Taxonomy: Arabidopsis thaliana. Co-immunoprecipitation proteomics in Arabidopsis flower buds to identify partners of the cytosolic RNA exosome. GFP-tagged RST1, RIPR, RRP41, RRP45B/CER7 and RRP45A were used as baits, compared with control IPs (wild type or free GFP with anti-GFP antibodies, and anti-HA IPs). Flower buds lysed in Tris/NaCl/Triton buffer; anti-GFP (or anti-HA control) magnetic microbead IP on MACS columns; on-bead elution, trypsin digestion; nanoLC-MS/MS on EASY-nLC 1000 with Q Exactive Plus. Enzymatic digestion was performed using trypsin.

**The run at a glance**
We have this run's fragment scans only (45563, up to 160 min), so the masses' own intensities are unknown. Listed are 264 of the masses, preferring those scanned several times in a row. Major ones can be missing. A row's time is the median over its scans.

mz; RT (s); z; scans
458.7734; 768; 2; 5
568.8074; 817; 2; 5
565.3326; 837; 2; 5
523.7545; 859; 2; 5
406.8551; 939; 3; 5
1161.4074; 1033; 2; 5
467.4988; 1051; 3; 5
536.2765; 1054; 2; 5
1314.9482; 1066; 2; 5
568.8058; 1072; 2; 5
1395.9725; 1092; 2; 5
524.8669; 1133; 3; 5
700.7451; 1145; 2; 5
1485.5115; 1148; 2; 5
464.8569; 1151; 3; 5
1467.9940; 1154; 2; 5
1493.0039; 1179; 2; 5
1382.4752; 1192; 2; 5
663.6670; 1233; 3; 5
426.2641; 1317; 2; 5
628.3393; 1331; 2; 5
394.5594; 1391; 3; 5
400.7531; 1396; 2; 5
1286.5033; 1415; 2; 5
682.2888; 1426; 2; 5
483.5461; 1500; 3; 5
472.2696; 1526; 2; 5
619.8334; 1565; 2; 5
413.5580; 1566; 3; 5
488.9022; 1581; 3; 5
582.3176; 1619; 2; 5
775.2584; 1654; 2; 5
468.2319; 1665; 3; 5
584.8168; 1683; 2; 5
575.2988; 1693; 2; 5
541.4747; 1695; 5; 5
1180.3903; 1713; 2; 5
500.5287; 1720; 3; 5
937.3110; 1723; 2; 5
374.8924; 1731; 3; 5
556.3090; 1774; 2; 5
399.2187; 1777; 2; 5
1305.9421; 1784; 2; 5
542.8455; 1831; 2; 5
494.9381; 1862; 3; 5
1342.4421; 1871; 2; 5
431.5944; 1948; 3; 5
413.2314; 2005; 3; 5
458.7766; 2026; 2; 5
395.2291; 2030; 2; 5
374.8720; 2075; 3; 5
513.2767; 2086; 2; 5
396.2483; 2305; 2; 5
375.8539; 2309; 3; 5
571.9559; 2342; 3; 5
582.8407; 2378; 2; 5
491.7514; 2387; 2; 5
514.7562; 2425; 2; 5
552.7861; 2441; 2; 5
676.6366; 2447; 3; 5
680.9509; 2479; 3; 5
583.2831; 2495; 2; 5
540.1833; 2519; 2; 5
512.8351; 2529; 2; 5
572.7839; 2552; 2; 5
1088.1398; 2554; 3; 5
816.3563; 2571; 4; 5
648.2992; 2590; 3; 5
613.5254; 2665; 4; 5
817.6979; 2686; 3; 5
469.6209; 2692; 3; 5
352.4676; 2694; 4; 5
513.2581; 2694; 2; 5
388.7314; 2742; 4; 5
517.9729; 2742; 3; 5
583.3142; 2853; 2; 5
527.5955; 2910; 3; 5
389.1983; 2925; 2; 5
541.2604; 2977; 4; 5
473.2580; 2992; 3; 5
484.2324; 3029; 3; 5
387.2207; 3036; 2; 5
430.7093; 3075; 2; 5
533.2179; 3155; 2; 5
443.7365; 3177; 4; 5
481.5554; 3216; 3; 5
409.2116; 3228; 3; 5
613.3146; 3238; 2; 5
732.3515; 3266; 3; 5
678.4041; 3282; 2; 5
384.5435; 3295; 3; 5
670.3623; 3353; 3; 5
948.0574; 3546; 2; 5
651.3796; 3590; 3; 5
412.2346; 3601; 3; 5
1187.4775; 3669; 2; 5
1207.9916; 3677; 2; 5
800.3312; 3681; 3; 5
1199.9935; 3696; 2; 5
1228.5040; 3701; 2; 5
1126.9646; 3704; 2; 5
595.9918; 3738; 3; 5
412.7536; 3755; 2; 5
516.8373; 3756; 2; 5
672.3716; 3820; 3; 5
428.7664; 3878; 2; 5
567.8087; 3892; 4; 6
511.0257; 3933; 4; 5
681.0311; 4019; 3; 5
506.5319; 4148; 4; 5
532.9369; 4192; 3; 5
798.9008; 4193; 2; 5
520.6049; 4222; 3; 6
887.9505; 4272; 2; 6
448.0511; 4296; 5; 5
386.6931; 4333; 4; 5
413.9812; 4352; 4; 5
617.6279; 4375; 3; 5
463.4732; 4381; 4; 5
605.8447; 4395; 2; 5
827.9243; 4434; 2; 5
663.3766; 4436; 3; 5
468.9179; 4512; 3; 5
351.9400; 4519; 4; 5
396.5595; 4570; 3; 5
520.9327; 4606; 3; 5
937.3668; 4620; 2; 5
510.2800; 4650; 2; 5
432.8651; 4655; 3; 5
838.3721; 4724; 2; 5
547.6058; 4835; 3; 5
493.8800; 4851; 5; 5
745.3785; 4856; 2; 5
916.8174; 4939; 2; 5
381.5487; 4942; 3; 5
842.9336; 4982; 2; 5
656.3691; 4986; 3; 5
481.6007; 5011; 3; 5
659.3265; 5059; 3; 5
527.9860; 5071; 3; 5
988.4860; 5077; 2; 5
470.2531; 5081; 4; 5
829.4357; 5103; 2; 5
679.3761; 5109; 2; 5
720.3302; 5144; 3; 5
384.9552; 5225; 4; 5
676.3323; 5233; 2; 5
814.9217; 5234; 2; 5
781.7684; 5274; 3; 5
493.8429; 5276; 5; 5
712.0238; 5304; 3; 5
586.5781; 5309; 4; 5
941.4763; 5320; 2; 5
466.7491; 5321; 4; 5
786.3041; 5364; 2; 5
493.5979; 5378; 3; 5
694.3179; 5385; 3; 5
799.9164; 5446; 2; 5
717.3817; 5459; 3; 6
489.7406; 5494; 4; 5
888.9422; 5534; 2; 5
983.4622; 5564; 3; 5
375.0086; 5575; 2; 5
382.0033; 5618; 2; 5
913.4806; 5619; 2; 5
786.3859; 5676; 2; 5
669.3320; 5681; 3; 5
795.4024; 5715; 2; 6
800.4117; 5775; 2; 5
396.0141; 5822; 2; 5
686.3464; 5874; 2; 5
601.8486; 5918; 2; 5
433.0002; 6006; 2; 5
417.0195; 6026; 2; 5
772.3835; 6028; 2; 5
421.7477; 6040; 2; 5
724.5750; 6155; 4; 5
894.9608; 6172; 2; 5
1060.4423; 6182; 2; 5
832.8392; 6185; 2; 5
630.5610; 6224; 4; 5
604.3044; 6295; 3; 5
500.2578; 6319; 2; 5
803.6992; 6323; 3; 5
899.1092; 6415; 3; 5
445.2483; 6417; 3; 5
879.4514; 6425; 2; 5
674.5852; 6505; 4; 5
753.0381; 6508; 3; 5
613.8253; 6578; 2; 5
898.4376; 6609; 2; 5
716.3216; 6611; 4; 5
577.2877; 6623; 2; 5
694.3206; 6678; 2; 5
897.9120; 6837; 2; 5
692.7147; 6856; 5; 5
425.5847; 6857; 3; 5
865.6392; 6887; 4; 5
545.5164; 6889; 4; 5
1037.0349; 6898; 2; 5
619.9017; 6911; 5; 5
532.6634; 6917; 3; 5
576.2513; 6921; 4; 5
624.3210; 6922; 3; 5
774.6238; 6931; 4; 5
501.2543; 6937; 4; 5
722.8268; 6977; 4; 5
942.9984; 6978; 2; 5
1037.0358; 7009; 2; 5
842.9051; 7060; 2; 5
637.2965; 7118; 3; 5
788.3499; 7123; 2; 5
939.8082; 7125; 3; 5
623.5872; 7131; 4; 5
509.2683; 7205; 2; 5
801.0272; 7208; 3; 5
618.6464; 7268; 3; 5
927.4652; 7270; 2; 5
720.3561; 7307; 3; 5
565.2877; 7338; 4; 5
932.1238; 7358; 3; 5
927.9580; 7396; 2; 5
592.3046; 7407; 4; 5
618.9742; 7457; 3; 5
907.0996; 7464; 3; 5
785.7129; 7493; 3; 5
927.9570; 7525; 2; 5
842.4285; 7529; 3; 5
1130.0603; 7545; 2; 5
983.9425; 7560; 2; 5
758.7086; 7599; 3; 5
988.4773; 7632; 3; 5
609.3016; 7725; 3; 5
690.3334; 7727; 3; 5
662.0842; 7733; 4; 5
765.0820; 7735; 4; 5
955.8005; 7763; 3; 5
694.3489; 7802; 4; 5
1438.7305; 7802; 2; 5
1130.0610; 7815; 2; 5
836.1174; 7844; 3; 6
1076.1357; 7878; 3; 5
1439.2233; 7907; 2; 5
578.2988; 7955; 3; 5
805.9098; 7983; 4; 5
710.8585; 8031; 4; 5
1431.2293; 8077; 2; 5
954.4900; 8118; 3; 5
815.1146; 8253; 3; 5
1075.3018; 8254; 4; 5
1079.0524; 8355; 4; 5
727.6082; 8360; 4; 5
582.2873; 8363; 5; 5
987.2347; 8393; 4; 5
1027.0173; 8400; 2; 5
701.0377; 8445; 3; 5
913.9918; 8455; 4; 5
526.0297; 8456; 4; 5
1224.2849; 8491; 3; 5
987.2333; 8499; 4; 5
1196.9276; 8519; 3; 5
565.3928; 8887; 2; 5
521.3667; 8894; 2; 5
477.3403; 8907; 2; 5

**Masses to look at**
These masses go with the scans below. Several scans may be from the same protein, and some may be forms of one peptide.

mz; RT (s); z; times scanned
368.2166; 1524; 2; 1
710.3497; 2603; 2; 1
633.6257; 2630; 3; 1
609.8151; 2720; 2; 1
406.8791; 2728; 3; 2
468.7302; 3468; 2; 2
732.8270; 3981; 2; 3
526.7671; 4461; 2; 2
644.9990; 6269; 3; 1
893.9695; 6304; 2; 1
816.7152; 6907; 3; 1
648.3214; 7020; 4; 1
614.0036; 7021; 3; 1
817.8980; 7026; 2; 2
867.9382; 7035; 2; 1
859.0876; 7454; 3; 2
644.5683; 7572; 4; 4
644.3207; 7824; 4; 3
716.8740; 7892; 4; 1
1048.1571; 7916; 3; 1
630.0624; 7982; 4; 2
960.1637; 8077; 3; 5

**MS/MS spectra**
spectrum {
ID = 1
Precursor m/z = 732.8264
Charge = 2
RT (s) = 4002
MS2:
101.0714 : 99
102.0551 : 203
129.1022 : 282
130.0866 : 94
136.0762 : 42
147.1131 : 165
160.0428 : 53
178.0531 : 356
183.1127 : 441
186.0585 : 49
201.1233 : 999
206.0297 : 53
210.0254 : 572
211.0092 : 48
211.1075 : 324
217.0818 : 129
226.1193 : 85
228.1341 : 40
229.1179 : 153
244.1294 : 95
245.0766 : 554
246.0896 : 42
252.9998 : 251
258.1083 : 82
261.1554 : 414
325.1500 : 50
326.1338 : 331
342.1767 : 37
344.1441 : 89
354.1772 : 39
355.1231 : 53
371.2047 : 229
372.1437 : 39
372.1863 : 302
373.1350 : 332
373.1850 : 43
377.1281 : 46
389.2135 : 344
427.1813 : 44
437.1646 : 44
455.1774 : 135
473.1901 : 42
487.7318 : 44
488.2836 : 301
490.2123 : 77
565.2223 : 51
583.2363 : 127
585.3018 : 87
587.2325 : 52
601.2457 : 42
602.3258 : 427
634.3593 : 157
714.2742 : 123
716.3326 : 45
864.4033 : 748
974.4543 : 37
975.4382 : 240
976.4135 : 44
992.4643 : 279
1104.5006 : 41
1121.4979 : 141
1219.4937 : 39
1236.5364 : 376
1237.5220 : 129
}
Fragment matches: 147.1131 (y1), 261.1554 (y2), 389.2135 (y3), 488.2836 (y4), 602.3258 (y5), 864.4033 (y7), 992.4643 (y8), 1121.4979 (y9), 1236.5364 (y10), 229.1179 (b2), 344.1441 (b3), 473.1901 (b4), 601.2457 (b5), 129.1022 (y1-H2O), 130.0866 (y1-NH3), 244.1294 (y2-NH3), 371.2047 (y3-H2O), 372.1863 (y3-NH3), 585.3018 (y5-NH3), 716.3326 (y6-NH3), 975.4382 (y8-NH3), 1219.4937 (y10-NH3), 211.1075 (b2-H2O), 326.1338 (b3-H2O), 455.1774 (b4-H2O), 583.2363 (b5-H2O), 714.2742 (b6-H2O), 102.0551 (a1), 201.1233 (a2), 217.0818 (int(DE-CO)), 228.1341 (int(VQ)), 245.0766 (int(DE)), 246.0896 (int(MN)), 258.1083 (int(EQ)), 342.1767 (int(NVQ)), 355.1231 (int(DEQ-H2O)), 373.1350 (int(DEQ)), 377.1281 (int(MMN)), 101.0714 (imm. Q)
Suggested sequence: EVDEQMMNVQNK
Estimated confidence: 0.99
Source protein: Tubulin beta-9 chain (TUBB9, P29517)

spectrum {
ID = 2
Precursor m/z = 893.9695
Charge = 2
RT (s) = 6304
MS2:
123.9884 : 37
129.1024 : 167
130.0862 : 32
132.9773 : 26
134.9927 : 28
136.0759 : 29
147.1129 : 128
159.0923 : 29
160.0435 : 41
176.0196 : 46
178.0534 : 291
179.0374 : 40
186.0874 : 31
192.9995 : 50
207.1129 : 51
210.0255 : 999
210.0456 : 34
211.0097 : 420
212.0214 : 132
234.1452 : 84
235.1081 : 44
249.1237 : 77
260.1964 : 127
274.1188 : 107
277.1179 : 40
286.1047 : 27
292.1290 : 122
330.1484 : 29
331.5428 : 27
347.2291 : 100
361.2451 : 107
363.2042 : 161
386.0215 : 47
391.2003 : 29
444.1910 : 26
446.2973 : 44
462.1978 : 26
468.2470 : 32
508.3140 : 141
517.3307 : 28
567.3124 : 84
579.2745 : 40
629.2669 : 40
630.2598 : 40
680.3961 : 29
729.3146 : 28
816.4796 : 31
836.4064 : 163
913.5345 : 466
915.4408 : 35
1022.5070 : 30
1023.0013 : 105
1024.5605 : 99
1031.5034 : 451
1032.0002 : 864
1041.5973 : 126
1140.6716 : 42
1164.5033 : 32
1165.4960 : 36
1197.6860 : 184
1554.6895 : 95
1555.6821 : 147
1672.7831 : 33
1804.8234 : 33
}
Fragment matches: 147.1129 (y1), 234.1452 (y2), 347.2291 (y3), 446.2973 (y4), 517.3307 (y5), 816.4796 (y8), 913.5345 (y9), 1041.5973 (y10), 1140.6716 (y11), 1197.6860 (y12), 277.1179 (b2), 462.1978 (b4), 129.1024 (y1-H2O), 130.0862 (y1-NH3), 1024.5605 (y10-NH3), 330.1484 (b3-H2O), 444.1910 (b4-H2O), 629.2669 (b6-H2O), 729.3146 (b7-NH3), 249.1237 (a2), 468.2470 (int(PGELA)), 567.3124 (int(PGELAV))
Suggested sequence: EFANQGVQPGELAVISK
Estimated confidence: 0.99
Source protein: Monodehydroascorbate reductase 1, peroxisomal (MDAR1, Q9LFA3)

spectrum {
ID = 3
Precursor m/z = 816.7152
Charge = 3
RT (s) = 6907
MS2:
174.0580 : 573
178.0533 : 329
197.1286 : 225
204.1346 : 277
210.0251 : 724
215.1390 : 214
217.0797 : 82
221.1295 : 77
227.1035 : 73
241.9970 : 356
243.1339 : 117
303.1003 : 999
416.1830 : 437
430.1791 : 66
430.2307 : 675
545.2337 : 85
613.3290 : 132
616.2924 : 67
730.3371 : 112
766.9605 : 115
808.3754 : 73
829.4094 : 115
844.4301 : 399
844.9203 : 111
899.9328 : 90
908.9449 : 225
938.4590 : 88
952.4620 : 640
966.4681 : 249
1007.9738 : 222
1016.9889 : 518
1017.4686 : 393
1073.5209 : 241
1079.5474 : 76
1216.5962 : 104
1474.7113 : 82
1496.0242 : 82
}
Fragment matches: 204.1346 (y2), 430.2307 (y4), 616.2924 (y6), 730.3371 (y7), 829.4094 (y8), 966.4681 (y9), 1079.5474 (y10), 1216.5962 (y11), 844.4301 (y15^2+), 908.9449 (y16^2+), 952.4620 (y17^2+), 1016.9889 (y18^2+), 1073.5209 (y19^2+), 174.0580 (b1), 303.1003 (b2), 416.1830 (b3), 545.2337 (b4), 899.9328 (y16-H2O^2+), 1007.9738 (y18-H2O^2+), 215.1390 (int(EL-CO)), 227.1035 (int(EP)), 243.1339 (int(EL))
Suggested sequence: [+42.0106]-MELESETQELHLHVNGEPEGK
Estimated confidence: 0.99
Source protein: Probable purine permease 6 (PUP6, O49722)

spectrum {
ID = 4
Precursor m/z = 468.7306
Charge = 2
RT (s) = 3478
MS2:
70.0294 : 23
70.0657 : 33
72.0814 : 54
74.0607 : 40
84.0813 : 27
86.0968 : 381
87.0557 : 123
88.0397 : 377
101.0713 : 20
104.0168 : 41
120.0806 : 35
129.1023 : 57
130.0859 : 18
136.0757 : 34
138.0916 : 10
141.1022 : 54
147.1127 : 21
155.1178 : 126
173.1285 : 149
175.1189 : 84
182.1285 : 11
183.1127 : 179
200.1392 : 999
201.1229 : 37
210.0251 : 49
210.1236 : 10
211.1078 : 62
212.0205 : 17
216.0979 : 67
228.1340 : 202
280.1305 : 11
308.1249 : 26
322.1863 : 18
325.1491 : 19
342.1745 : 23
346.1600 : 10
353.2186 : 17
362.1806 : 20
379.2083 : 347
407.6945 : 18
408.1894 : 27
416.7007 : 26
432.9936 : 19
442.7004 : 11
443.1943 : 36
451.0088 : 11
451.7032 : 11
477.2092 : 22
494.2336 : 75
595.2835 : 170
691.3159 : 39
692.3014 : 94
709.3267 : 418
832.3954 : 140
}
Fragment matches: 175.1189 (y1), 322.1863 (y2), 379.2083 (y3), 494.2336 (y4), 595.2835 (y5), 709.3267 (y6), 228.1340 (b2), 342.1745 (b3), 362.1806 (y3-NH3), 477.2092 (y4-NH3), 691.3159 (y6-H2O), 692.3014 (y6-NH3), 346.1600 (y6-H2O^2+), 210.1236 (b2-H2O), 211.1078 (b2-NH3), 325.1491 (b3-NH3), 87.0557 (a1), 200.1392 (a2), 216.0979 (int(NT)), 74.0607 (imm. T), 86.0968 (imm. L/I), 88.0397 (imm. D), 120.0806 (imm. F)
Suggested sequence: NLNTDGFR
Estimated confidence: 0.99
Source protein: Beta-glucosidase 20 (BGLU20, Q84WV2)

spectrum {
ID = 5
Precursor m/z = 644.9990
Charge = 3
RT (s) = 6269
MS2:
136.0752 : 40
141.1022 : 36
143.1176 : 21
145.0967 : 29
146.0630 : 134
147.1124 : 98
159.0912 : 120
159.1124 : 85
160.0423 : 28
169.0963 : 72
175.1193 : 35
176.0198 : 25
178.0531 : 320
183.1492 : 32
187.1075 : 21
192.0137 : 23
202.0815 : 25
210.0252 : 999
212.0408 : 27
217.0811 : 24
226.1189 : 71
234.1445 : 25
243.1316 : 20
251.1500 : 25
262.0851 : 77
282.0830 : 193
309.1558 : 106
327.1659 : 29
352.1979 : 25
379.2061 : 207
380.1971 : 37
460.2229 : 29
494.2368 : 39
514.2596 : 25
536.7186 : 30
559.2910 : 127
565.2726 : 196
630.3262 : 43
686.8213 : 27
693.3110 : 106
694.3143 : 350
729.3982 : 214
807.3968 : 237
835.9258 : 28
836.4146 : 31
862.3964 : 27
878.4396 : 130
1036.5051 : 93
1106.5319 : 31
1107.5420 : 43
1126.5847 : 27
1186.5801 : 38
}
Fragment matches: 175.1193 (y1), 379.2061 (y3), 494.2368 (y4), 565.2726 (y5), 694.3143 (y6), 807.3968 (y7), 878.4396 (y8), 1036.5051 (y10), 1107.5420 (y11), 630.3262 (b6), 729.3982 (b7), 1126.5847 (b12), 1186.5801 (y12-H2O), 141.1022 (b3-H2O^2+), 143.1176 (a2), 226.1189 (int(PAG)), 327.1659 (int(PAGT)), 460.2229 (int(KEAM))
Suggested sequence: AVKEAMVPAGTALEADFGR
Estimated confidence: 0.99
Source protein: Transmembrane protein (DL4130C, F4JLQ2)

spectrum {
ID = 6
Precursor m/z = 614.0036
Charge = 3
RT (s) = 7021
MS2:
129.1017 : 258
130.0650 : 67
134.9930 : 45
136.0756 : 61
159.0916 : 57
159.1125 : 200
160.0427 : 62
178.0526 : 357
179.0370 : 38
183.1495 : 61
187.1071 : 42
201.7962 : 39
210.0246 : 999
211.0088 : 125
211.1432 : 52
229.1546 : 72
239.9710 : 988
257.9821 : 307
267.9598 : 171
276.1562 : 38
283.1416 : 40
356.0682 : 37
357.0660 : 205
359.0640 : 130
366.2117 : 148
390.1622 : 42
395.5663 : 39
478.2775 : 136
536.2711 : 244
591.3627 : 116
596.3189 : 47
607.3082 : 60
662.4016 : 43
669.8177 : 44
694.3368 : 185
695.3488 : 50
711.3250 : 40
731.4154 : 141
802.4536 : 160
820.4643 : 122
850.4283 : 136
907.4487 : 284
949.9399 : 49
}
Fragment matches: 276.1562 (y2), 536.2711 (y4), 607.3082 (y5), 694.3368 (y6), 850.4283 (y8), 907.4487 (y9), 478.2775 (b5), 591.3627 (b6), 662.4016 (b7), 820.4643 (b9), 129.1017 (y1-H2O), 731.4154 (b8-H2O), 366.2117 (b8-H2O^2+), 136.0756 (imm. Y)
Suggested sequence: HVLAGIASALGGVSAPYEK
Estimated confidence: 0.99
Source protein: Transmembrane protein (DL4130C, F4JLQ2)

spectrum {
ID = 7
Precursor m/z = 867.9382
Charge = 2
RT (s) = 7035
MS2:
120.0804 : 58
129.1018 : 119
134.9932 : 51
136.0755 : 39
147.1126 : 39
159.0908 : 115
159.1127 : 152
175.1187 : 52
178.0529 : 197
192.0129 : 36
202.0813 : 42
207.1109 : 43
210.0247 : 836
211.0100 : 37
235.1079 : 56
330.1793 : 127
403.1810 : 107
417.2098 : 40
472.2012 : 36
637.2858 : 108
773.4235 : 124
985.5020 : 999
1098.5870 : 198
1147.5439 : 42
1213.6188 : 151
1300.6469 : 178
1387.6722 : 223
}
Fragment matches: 175.1187 (y1), 773.4235 (y6), 985.5020 (y8), 1098.5870 (y9), 1213.6188 (y10), 1300.6469 (y11), 1387.6722 (y12), 235.1079 (b2), 637.2858 (b6), 330.1793 (b3-H2O), 417.2098 (b4-H2O), 207.1109 (a2), 403.1810 (int(ISSD)), 120.0804 (imm. F)
Suggested sequence: FSISSDLPDLQQQTR
Estimated confidence: 0.99
Source protein: Probable polyamine transporter At1g31830 (At1g31830, Q9C6S5)

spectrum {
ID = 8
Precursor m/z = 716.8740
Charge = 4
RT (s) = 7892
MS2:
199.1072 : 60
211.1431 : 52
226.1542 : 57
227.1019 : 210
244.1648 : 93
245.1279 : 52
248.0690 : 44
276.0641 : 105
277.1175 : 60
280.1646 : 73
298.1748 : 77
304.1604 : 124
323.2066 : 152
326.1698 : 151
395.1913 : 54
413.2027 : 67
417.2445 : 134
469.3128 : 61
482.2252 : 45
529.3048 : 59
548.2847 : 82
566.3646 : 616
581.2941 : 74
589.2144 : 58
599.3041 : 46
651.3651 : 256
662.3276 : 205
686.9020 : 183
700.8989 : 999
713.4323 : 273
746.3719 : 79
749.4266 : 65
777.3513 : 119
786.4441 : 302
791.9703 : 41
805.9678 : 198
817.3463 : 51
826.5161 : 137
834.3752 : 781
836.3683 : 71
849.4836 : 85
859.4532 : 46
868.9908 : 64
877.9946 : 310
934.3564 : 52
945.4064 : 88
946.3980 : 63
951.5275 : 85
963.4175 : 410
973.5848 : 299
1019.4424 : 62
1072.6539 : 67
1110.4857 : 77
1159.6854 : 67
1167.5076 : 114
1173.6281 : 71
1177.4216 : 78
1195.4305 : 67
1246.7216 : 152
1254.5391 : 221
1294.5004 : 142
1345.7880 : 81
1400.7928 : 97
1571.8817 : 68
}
Fragment matches: 834.3752 (y7), 469.3128 (b4), 566.3646 (b5), 826.5161 (b7), 651.3651 (b12^2+), 817.3463 (y7-NH3), 226.1542 (b4-H2O^2+)
Suggested sequence: KNLIPIFYGTGPSEIMGLVNC[+57.0215]NAIDK
Estimated confidence: 0.60
Close rivals: something else 0.40
Source protein: hypothetical protein (AT9943_LOCUS22310, A0A7G2FJM6), if the peptide is right

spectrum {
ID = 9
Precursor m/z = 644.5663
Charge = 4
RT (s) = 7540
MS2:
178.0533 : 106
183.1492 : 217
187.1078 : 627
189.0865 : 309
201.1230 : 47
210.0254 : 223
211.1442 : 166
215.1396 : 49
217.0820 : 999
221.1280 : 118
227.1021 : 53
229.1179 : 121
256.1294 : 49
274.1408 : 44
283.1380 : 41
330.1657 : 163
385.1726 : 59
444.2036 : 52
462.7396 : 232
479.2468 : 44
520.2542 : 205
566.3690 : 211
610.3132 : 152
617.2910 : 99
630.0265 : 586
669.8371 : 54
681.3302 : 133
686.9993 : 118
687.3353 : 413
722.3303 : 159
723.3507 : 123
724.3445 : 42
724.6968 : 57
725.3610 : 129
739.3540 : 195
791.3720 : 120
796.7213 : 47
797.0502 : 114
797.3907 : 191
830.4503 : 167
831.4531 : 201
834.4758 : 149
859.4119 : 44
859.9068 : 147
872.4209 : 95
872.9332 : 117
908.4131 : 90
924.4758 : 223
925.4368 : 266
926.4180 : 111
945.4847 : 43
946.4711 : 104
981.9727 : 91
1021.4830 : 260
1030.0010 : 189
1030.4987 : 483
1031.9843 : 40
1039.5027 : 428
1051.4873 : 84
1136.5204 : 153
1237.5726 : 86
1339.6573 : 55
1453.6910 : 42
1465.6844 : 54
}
Fragment matches: 610.3132 (y4), 739.3540 (y5), 924.4758 (y7), 462.7396 (y7^2+), 1039.5027 (y8), 520.2542 (y8^2+), 669.8371 (y10^2+), 1453.6910 (y11), 791.3720 (y12^2+), 859.9068 (y13^2+), 925.4368 (y14^2+), 617.2910 (y14^3+), 981.9727 (y15^2+), 1030.4987 (y16^2+), 687.3353 (y16^3+), 797.0502 (y19^3+), 187.1078 (b2), 274.1408 (b3), 722.3303 (y5-NH3), 1021.4830 (y8-H2O), 256.1294 (b3-H2O), 385.1726 (b4-H2O), 183.1492 (int(LP-CO)), 189.0865 (int(SE-CO)), 201.1230 (int(LN[+0.9840]-CO)), 211.1442 (int(LP)), 217.0820 (int(SE)), 229.1179 (int(LN[+0.9840])), 330.1657 (int(SEL)), 479.2468 (int(PIMH)), 797.3907 (y19^3+ isotope)
Suggested sequence: SVSELPIMHQDWLN[+0.9840]GKEFKC[+57.0215]R
Estimated confidence: 0.99

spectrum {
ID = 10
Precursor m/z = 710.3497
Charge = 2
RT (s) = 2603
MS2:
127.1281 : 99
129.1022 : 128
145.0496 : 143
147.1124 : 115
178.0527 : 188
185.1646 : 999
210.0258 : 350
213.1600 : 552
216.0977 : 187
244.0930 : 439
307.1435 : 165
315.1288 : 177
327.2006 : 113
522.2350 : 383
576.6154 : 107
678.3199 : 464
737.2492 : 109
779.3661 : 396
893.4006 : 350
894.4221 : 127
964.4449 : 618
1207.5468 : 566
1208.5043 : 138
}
Fragment matches: 147.1124 (y1), 307.1435 (y2), 522.2350 (y4), 678.3199 (y6), 779.3661 (y7), 893.4006 (y8), 964.4449 (y9), 1207.5468 (y11), 213.1600 (b2), 327.2006 (b3), 129.1022 (y1-H2O), 185.1646 (a2), 216.0977 (int(NT)), 244.0930 (int(NE)), 315.1288 (int(NEA))
Suggested sequence: LVNEANTGVSQC[+57.0215]K
Estimated confidence: 0.99
Source protein: hypothetical protein (At3g15350, A0A384L5J0)

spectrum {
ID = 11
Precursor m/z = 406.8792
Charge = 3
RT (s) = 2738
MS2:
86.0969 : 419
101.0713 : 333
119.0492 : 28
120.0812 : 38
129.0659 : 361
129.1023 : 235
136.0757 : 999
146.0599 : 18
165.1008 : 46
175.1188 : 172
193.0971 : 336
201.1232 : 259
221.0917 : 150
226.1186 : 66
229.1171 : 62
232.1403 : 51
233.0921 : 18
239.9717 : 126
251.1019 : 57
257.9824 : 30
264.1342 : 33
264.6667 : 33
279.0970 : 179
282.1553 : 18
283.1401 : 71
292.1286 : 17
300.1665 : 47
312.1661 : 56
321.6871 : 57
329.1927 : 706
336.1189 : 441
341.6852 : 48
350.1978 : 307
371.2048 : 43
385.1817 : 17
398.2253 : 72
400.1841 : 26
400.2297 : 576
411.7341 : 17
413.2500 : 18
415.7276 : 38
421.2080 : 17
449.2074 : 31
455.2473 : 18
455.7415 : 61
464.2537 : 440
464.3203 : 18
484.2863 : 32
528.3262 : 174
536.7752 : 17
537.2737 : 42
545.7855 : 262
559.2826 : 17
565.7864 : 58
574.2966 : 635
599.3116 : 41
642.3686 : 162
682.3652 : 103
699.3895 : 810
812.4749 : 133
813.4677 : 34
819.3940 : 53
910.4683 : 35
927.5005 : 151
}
Fragment matches: 175.1188 (y1), 232.1403 (y2), 329.1927 (y3), 165.1008 (y3^2+), 400.2297 (y4), 528.3262 (y5), 264.6667 (y5^2+), 642.3686 (y6), 321.6871 (y6^2+), 699.3895 (y7), 350.1978 (y7^2+), 812.4749 (y8), 927.5005 (y9), 464.2537 (y9^2+), 545.7855 (y10^2+), 574.2966 (y11^2+), 129.0659 (b2), 292.1286 (b3), 819.3940 (b8), 312.1661 (y3-NH3), 682.3652 (y7-NH3), 341.6852 (y7-NH3^2+), 398.2253 (y8-NH3^2+), 910.4683 (y9-NH3), 455.2473 (y9-H2O^2+), 455.7415 (y9-NH3^2+), 536.7752 (y10-H2O^2+), 537.2737 (y10-NH3^2+), 565.7864 (y11-NH3^2+), 101.0713 (a2), 264.1342 (a3), 193.0971 (int(GY-CO)), 201.1232 (int(DI-CO)), 221.0917 (int(GY)), 226.1186 (int(APG)), 229.1171 (int(DI)), 251.1019 (int(YD-CO)), 279.0970 (int(YD)), 300.1665 (int(GNK)), 336.1189 (int(GYD)), 371.2048 (int(GNKA)), 400.1841 (int(DIGN)), 413.2500 (int(IGNK)), 86.0969 (imm. L/I), 136.0757 (imm. Y)
Suggested sequence: AGYDIGNKAPGR
Estimated confidence: 0.99
Source protein: Beta-glucosidase 20 (BGLU20, Q84WV2)

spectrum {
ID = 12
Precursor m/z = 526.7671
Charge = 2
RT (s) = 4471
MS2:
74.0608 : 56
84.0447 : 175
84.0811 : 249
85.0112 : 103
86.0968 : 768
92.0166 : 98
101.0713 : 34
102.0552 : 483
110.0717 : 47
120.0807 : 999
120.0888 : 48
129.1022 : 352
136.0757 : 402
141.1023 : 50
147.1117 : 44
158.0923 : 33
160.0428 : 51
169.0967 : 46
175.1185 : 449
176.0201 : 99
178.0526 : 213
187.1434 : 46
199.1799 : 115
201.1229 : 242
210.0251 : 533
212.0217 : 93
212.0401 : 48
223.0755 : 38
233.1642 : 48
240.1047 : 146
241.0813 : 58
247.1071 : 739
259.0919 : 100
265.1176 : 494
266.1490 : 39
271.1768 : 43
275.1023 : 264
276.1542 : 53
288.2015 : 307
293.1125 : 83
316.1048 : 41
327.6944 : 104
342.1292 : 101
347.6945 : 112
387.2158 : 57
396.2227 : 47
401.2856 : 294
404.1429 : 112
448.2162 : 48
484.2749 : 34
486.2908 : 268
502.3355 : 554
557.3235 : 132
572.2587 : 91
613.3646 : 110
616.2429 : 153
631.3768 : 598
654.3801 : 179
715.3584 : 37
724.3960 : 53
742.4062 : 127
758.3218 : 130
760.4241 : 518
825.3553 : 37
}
Fragment matches: 175.1185 (y1), 288.2015 (y2), 401.2856 (y3), 502.3355 (y4), 631.3768 (y5), 760.4241 (y6), 293.1125 (b2), 158.0923 (y1-NH3), 271.1768 (y2-NH3), 613.3646 (y5-H2O), 742.4062 (y6-H2O), 275.1023 (b2-H2O), 404.1429 (b3-H2O), 102.0552 (a1), 265.1176 (a2), 241.0813 (int(EE-H2O)), 259.0919 (int(EE)), 74.0608 (imm. T), 84.0447 (imm. E-H2O), 86.0968 (imm. L/I), 136.0757 (imm. Y)
Suggested sequence: EYEETLIR
Estimated confidence: 0.99
Source protein: Probable polyamine transporter At1g31830 (At1g31830, Q9C6S5)

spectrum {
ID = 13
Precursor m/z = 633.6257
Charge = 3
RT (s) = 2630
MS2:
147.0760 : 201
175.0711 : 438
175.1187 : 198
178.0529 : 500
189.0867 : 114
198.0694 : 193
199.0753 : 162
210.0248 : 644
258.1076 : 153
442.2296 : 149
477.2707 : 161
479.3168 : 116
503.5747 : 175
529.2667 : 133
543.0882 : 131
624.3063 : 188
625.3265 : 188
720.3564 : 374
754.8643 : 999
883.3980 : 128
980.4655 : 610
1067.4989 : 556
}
Fragment matches: 477.2707 (y5), 720.3564 (y7), 980.4655 (y9), 1067.4989 (y10), 754.8643 (y14^2+), 175.0711 (b2), 258.1076 (b3-H2O), 147.0760 (a2), 189.0867 (int(ST)), 442.2296 (int(PSEK))
Suggested sequence: SSTDPSEKSPYNESGSVK
Estimated confidence: 0.90
Source protein: BEACH domain-containing protein C2 (BCHC2, F4IG73)

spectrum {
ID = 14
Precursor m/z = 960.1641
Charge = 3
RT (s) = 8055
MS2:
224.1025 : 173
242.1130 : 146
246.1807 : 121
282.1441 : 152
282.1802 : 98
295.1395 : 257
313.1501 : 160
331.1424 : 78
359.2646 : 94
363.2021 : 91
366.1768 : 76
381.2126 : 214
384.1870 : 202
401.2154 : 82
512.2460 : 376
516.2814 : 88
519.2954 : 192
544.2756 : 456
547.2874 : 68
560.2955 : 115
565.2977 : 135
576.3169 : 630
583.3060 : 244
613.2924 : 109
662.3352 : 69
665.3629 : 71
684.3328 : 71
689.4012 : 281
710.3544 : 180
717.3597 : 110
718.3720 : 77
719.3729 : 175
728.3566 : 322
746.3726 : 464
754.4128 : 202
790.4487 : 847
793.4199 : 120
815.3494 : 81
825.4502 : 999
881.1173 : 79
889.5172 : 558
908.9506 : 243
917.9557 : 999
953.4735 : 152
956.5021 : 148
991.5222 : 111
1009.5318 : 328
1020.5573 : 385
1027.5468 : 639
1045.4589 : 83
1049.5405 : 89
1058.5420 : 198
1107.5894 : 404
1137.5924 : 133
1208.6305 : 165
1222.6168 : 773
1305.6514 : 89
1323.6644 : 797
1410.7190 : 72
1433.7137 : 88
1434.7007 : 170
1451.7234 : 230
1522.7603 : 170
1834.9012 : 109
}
Fragment matches: none
Suggested sequence: unassigned

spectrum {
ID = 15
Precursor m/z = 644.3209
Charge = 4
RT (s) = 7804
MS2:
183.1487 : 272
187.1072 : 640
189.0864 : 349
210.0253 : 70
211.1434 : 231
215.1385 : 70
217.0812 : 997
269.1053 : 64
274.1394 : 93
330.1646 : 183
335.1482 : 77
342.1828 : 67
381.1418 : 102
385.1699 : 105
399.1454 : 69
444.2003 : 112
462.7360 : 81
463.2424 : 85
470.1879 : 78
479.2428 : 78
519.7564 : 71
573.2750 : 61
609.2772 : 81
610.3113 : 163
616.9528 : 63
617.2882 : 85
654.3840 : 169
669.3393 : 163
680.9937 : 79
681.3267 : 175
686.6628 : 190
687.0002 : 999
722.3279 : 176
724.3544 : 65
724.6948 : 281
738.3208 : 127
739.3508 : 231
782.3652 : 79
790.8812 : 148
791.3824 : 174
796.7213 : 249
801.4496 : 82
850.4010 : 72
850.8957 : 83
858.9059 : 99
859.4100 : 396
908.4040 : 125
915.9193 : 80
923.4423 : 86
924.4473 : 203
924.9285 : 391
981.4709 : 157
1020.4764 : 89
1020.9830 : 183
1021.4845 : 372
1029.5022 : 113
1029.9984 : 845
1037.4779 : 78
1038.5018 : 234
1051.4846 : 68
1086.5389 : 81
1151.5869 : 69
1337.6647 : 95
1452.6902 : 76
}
Compared with scan 9, this peptide measures about 0.98 Da lighter. Shared peaks include scan 9's b2, b3, y4, y5 and y7^2+. Moved by the same mass, divided by the ion's charge: scan 9's y8 to 1038.5018, y8^2+ to 519.7564, y10^2+ to 669.3393, y11 to 1452.6902, y12^2+ to 790.8812.
Fragment matches: 335.1482 (y2), 463.2424 (y3), 610.3113 (y4), 739.3508 (y5), 462.7360 (y7^2+), 1038.5018 (y8), 519.7564 (y8^2+), 1151.5869 (y9), 1337.6647 (y10), 669.3393 (y10^2+), 1452.6902 (y11), 790.8812 (y12^2+), 859.4100 (y13^2+), 573.2750 (y13^3+), 924.9285 (y14^2+), 616.9528 (y14^3+), 981.4709 (y15^2+), 1029.9984 (y16^2+), 687.0002 (y16^3+), 1086.5389 (y17^2+), 724.6948 (y17^3+), 796.7213 (y19^3+), 187.1072 (b2), 274.1394 (b3), 722.3279 (y5-NH3), 1021.4845 (y8-NH3), 782.3652 (y12-NH3^2+), 850.4010 (y13-H2O^2+), 850.8957 (y13-NH3^2+), 915.9193 (y14-H2O^2+), 1020.9830 (y16-H2O^2+), 385.1699 (b4-H2O), 183.1487 (int(LP-CO)), 189.0864 (int(SE-CO)), 211.1434 (int(LP)), 217.0812 (int(SE)), 269.1053 (int(MH)), 330.1646 (int(SEL)), 342.1828 (int(PIM)), 479.2428 (int(PIMH)), 617.2882 (y14^3+ isotope), 791.3824 (y12^2+ isotope)
Suggested sequence: SVSELPIMHQDWLNGKEFKC[+57.0215]R
Estimated confidence: 0.99

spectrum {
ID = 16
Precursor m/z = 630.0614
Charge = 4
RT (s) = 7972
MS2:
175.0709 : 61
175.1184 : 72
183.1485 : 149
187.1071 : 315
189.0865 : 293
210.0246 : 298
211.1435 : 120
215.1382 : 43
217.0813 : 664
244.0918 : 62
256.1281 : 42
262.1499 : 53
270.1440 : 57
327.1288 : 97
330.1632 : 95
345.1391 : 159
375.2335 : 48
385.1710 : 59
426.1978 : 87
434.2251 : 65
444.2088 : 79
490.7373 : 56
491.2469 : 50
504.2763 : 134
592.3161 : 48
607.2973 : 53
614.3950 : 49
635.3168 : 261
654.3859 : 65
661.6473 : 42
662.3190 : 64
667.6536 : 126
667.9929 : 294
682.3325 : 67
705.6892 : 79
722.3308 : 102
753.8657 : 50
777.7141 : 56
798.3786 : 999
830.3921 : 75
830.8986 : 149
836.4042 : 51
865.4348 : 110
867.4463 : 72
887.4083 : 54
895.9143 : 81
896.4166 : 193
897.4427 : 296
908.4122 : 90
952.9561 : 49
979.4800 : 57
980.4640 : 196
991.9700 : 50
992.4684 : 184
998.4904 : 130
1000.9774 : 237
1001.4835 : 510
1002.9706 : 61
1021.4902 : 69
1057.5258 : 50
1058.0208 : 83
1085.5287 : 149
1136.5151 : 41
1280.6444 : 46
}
Against scan 15, this peptide measures about 57.04 Da lighter. The peaks in common include that scan's b2. Moved by the same mass, divided by the ion's charge: scan 15's y7^2+ to 434.2251, y8^2+ to 491.2469, y10 to 1280.6444, y13^2+ to 830.8986, y14^2+ to 896.4166.
Fragment matches: 175.1184 (y1), 682.3325 (y5), 867.4463 (y7), 434.2251 (y7^2+), 491.2469 (y8^2+), 1280.6444 (y10), 830.8986 (y13^2+), 896.4166 (y14^2+), 952.9561 (y15^2+), 1001.4835 (y16^2+), 667.9929 (y16^3+), 1058.0208 (y17^2+), 705.6892 (y17^3+), 777.7141 (y19^3+), 187.1071 (b2), 753.8657 (y12-NH3^2+), 887.4083 (y14-H2O^2+), 992.4684 (y16-H2O^2+), 256.1281 (b3-H2O), 385.1710 (b4-H2O), 330.1632 (int(SEL)), 607.2973 (int(PIMHQ))
Suggested sequence: SVSELPIMHQDWLNGKEFKCR
Estimated confidence: 0.99

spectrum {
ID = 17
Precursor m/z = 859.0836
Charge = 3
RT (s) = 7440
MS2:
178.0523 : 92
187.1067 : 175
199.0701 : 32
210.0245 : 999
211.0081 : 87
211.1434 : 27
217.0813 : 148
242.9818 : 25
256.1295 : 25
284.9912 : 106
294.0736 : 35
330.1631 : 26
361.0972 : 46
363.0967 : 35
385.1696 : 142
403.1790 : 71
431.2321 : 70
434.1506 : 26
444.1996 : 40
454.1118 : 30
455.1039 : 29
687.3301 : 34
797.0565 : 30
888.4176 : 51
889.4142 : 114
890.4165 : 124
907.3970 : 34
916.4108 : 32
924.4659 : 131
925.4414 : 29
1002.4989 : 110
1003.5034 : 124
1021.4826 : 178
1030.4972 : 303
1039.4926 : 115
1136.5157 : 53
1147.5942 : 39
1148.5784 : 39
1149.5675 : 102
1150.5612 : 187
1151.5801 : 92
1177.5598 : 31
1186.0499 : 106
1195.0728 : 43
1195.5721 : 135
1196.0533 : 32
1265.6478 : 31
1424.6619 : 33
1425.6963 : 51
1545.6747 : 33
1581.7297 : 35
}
The same neutral mass as scan 9, at another charge, but 2 min earlier. Shared peaks include scan 9's b2, y7, y8, y14^2+ and y16^2+.
Fragment matches: 924.4659 (y7), 1039.4926 (y8), 1581.7297 (y12), 925.4414 (y14^2+), 1030.4972 (y16^2+), 1195.0728 (y19^2+), 187.1067 (b2), 403.1790 (b4), 1021.4826 (y8-H2O), 916.4108 (y14-H2O^2+), 1186.0499 (y19-H2O^2+), 256.1295 (b3-H2O), 385.1696 (b4-H2O), 330.1631 (int(SEL))
Suggested sequence: SVSELPIMHQDWLN[+0.9840]GKEFKC[+57.0215]R
Estimated confidence: 0.85
Close rivals: something else 0.15

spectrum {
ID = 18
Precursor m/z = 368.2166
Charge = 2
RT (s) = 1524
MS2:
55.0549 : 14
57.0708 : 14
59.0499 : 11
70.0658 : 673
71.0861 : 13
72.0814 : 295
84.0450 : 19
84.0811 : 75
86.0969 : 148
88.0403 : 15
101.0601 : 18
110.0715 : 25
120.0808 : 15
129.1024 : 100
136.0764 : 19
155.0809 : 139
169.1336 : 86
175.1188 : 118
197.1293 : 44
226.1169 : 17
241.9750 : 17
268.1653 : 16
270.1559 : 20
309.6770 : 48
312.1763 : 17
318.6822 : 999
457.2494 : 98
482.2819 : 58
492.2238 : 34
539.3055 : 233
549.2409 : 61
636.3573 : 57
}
Fragment matches: 175.1188 (y1), 312.1763 (y2), 482.2819 (y4), 539.3055 (y5), 270.1559 (y5^2+), 636.3573 (y6), 318.6822 (y6^2+), 197.1293 (b2), 169.1336 (a2), 155.0809 (int(PG)), 268.1653 (int(PGI)), 70.0658 (imm. P), 72.0814 (imm. V), 86.0969 (imm. L/I), 110.0715 (imm. H)
Suggested sequence: VPGIGHR
Estimated confidence: 0.99
Source protein: ATP-citrate synthase beta chain protein 2 (ACLB-2, Q9FGX1) (or a close relative)

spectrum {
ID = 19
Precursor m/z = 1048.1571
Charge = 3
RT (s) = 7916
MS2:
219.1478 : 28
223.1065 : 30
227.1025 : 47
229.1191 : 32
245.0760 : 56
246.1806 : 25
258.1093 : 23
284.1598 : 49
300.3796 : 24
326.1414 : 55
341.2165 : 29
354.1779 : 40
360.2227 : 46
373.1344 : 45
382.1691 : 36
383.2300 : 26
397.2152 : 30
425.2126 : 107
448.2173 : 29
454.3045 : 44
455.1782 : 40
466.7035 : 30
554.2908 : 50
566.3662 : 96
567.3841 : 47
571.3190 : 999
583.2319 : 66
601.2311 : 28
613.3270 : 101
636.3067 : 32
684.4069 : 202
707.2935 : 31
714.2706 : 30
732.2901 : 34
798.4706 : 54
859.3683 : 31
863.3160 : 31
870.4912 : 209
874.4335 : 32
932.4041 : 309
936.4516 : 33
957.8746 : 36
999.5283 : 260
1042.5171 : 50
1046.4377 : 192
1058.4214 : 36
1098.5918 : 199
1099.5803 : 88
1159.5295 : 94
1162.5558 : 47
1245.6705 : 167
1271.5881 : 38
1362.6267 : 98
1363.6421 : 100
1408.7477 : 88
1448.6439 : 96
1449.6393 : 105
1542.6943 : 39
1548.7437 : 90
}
Fragment matches: 246.1806 (y2), 360.2227 (y3), 571.3190 (y5), 684.4069 (y6), 870.4912 (y7), 999.5283 (y8), 1098.5918 (y9), 1245.6705 (y10), 1408.7477 (y11), 229.1191 (b2), 732.2901 (b6), 863.3160 (b7), 554.2908 (y5-NH3), 455.1782 (b4-H2O), 583.2319 (b5-H2O), 714.2706 (b6-H2O), 1058.4214 (b9-H2O), 1542.6943 (b13-H2O), 859.3683 (b15-NH3^2+), 245.0760 (int(DE)), 258.1093 (int(EQ)), 373.1344 (int(DEQ)), 425.2126 (int(PNNV))
Suggested sequence: EVDEQMMNVQNKNSSYFVEWIPNNVK
Estimated confidence: 0.90
Source protein: Tubulin beta-9 chain (TUBB9, P29517)

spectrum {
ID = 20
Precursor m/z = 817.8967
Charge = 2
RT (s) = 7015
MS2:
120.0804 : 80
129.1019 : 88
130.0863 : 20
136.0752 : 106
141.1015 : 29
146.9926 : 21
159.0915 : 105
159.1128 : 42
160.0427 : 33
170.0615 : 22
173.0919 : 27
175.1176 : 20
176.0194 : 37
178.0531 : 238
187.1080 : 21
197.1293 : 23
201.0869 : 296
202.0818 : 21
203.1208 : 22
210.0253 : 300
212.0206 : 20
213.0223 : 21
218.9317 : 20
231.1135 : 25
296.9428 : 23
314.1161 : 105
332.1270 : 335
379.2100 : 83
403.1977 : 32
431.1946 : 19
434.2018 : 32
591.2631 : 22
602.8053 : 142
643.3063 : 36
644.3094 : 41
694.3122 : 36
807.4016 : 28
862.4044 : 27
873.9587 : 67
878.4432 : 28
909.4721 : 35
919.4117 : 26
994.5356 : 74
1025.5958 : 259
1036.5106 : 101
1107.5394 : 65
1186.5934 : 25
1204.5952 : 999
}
Against scan 5, the neutral mass is about 298.20 Da lighter. Shared peaks include that scan's y1, y3, y6, y7, y8, y10 and y11. Shifted by that mass: scan 5's b6 to 332.1270 (b3 here), b7 to 431.1946 (b4 here).
Fragment matches: 175.1176 (y1), 379.2100 (y3), 694.3122 (y6), 807.4016 (y7), 878.4432 (y8), 1036.5106 (y10), 1107.5394 (y11), 1204.5952 (y12), 602.8053 (y12^2+), 201.0869 (b2), 332.1270 (b3), 431.1946 (b4), 1186.5934 (y12-H2O), 314.1161 (b3-H2O), 173.0919 (a2), 403.1977 (a4), 197.1293 (int(VP)), 120.0804 (imm. F)
Suggested sequence: EAMVPAGTALEADFGR
Estimated confidence: 0.99
Source protein: Transmembrane protein (DL4130C, F4JLQ2)

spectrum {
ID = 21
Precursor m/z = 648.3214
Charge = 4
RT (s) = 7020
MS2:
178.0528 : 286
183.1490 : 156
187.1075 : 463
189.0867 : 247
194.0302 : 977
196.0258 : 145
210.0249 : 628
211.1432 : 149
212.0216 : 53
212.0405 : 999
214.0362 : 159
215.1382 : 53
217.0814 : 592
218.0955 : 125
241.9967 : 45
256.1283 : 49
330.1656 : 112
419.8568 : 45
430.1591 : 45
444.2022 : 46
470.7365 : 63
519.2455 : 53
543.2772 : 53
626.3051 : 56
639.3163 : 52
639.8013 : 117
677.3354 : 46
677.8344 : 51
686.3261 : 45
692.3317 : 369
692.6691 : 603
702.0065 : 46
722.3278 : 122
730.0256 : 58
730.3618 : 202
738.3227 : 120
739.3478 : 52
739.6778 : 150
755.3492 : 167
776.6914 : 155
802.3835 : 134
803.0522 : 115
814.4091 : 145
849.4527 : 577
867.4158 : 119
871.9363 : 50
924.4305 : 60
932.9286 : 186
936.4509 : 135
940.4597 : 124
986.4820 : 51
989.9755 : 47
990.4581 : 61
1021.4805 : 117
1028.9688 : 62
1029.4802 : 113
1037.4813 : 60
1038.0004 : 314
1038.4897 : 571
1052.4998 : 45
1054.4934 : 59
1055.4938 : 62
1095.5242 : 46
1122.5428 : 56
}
Fragment matches: none
Suggested sequence: unassigned

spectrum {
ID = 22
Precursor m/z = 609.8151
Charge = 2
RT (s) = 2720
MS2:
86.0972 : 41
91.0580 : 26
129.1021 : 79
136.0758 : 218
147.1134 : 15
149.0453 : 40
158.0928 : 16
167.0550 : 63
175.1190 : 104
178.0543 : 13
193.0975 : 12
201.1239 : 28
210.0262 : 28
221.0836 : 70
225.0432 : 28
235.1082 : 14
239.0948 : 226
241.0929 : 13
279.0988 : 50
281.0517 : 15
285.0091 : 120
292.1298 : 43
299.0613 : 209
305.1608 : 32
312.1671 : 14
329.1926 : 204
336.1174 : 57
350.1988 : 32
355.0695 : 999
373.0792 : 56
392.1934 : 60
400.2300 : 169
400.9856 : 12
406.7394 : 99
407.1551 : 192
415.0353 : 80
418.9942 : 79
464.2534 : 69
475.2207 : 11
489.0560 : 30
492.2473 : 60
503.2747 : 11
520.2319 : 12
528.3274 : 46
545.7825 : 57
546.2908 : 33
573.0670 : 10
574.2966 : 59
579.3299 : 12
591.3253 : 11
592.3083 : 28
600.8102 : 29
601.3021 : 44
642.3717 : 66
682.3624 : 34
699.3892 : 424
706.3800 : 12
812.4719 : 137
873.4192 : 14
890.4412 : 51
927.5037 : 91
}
The same neutral mass as scan 11, in a different charge state and at about the same time. Recurring here: scan 11's y6, y7, y7^2+, y8, y9, y9^2+, y10^2+ and y11^2+.
Fragment matches: 175.1190 (y1), 329.1926 (y3), 400.2300 (y4), 528.3274 (y5), 642.3717 (y6), 699.3892 (y7), 350.1988 (y7^2+), 812.4719 (y8), 406.7394 (y8^2+), 927.5037 (y9), 464.2534 (y9^2+), 545.7825 (y10^2+), 574.2966 (y11^2+), 292.1298 (b3), 407.1551 (b4), 890.4412 (b9), 158.0928 (y1-NH3), 312.1671 (y3-NH3), 682.3624 (y7-NH3), 873.4192 (b9-NH3), 600.8102 (parent-H2O^2+), 601.3021 (parent-NH3^2+), 279.0988 (int(YD)), 336.1174 (int(GYD)), 86.0972 (imm. L/I), 136.0758 (imm. Y)
Suggested sequence: AGYDIGNKAPGR
Estimated confidence: 0.99
Source protein: Beta-glucosidase 20 (BGLU20, Q84WV2)

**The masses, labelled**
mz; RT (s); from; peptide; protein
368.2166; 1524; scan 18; VPGIGHR; ACLB-2 (or a close relative)
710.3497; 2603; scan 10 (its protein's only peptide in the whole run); LVNEANTGVSQC[+57.0215]K; hypothetical protein (A0A384L5J0) (rests on one peptide)
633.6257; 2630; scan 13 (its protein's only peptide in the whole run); SSTDPSEKSPYNESGSVK; BCHC2 (rests on one peptide)
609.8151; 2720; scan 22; AGYDIGNKAPGR; BGLU20
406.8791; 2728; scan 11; AGYDIGNKAPGR; BGLU20
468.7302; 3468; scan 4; NLNTDGFR; BGLU20
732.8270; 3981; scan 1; EVDEQMMNVQNK; TUBB9
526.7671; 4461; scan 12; EYEETLIR; At1g31830
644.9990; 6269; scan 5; AVKEAMVPAGTALEADFGR; Transmembrane protein (F4JLQ2)
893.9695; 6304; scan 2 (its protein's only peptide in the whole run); EFANQGVQPGELAVISK; MDAR1 (rests on one peptide)
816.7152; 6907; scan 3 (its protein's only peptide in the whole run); [+42.0106]-MELESETQELHLHVNGEPEGK; PUP6 (rests on one peptide)
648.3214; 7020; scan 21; unassigned; -
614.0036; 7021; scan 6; HVLAGIASALGGVSAPYEK; Transmembrane protein (F4JLQ2)
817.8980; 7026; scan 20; EAMVPAGTALEADFGR; Transmembrane protein (F4JLQ2)
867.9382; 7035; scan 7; FSISSDLPDLQQQTR; At1g31830
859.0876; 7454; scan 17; SVSELPIMHQDWLN[+0.9840]GKEFKC[+57.0215]R; -
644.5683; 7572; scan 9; SVSELPIMHQDWLN[+0.9840]GKEFKC[+57.0215]R; -
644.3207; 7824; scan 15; SVSELPIMHQDWLNGKEFKC[+57.0215]R; -
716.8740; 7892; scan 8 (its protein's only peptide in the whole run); KNLIPIFYGTGPSEIMGLVNC[+57.0215]NAIDK (uncertain); hypothetical protein (A0A7G2FJM6), if the peptide is right (rests on one peptide)
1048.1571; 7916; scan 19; EVDEQMMNVQNKNSSYFVEWIPNNVK; TUBB9
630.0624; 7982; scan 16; SVSELPIMHQDWLNGKEFKCR; -
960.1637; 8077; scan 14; unassigned; -

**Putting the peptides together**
- Scans 1 and 19: 2 peptides of Tubulin beta-9 chain (TUBB9, P29517). These scans cover residues 325-350 of its 444 residues.
- Scans 4, 11 and 22: 2 peptides of Beta-glucosidase 20 (BGLU20, Q84WV2). These scans cover residues 106-113 and 212-223 of its 535 residues.
- Scans 5, 6 and 20: 3 peptides of Transmembrane protein (DL4130C, F4JLQ2). These scans cover residues 149-167 and 591-609 of its 820 residues.
- Scans 7 and 12: 2 peptides of Probable polyamine transporter At1g31830 (At1g31830, Q9C6S5). These scans cover residues 473-495 of its 495 residues.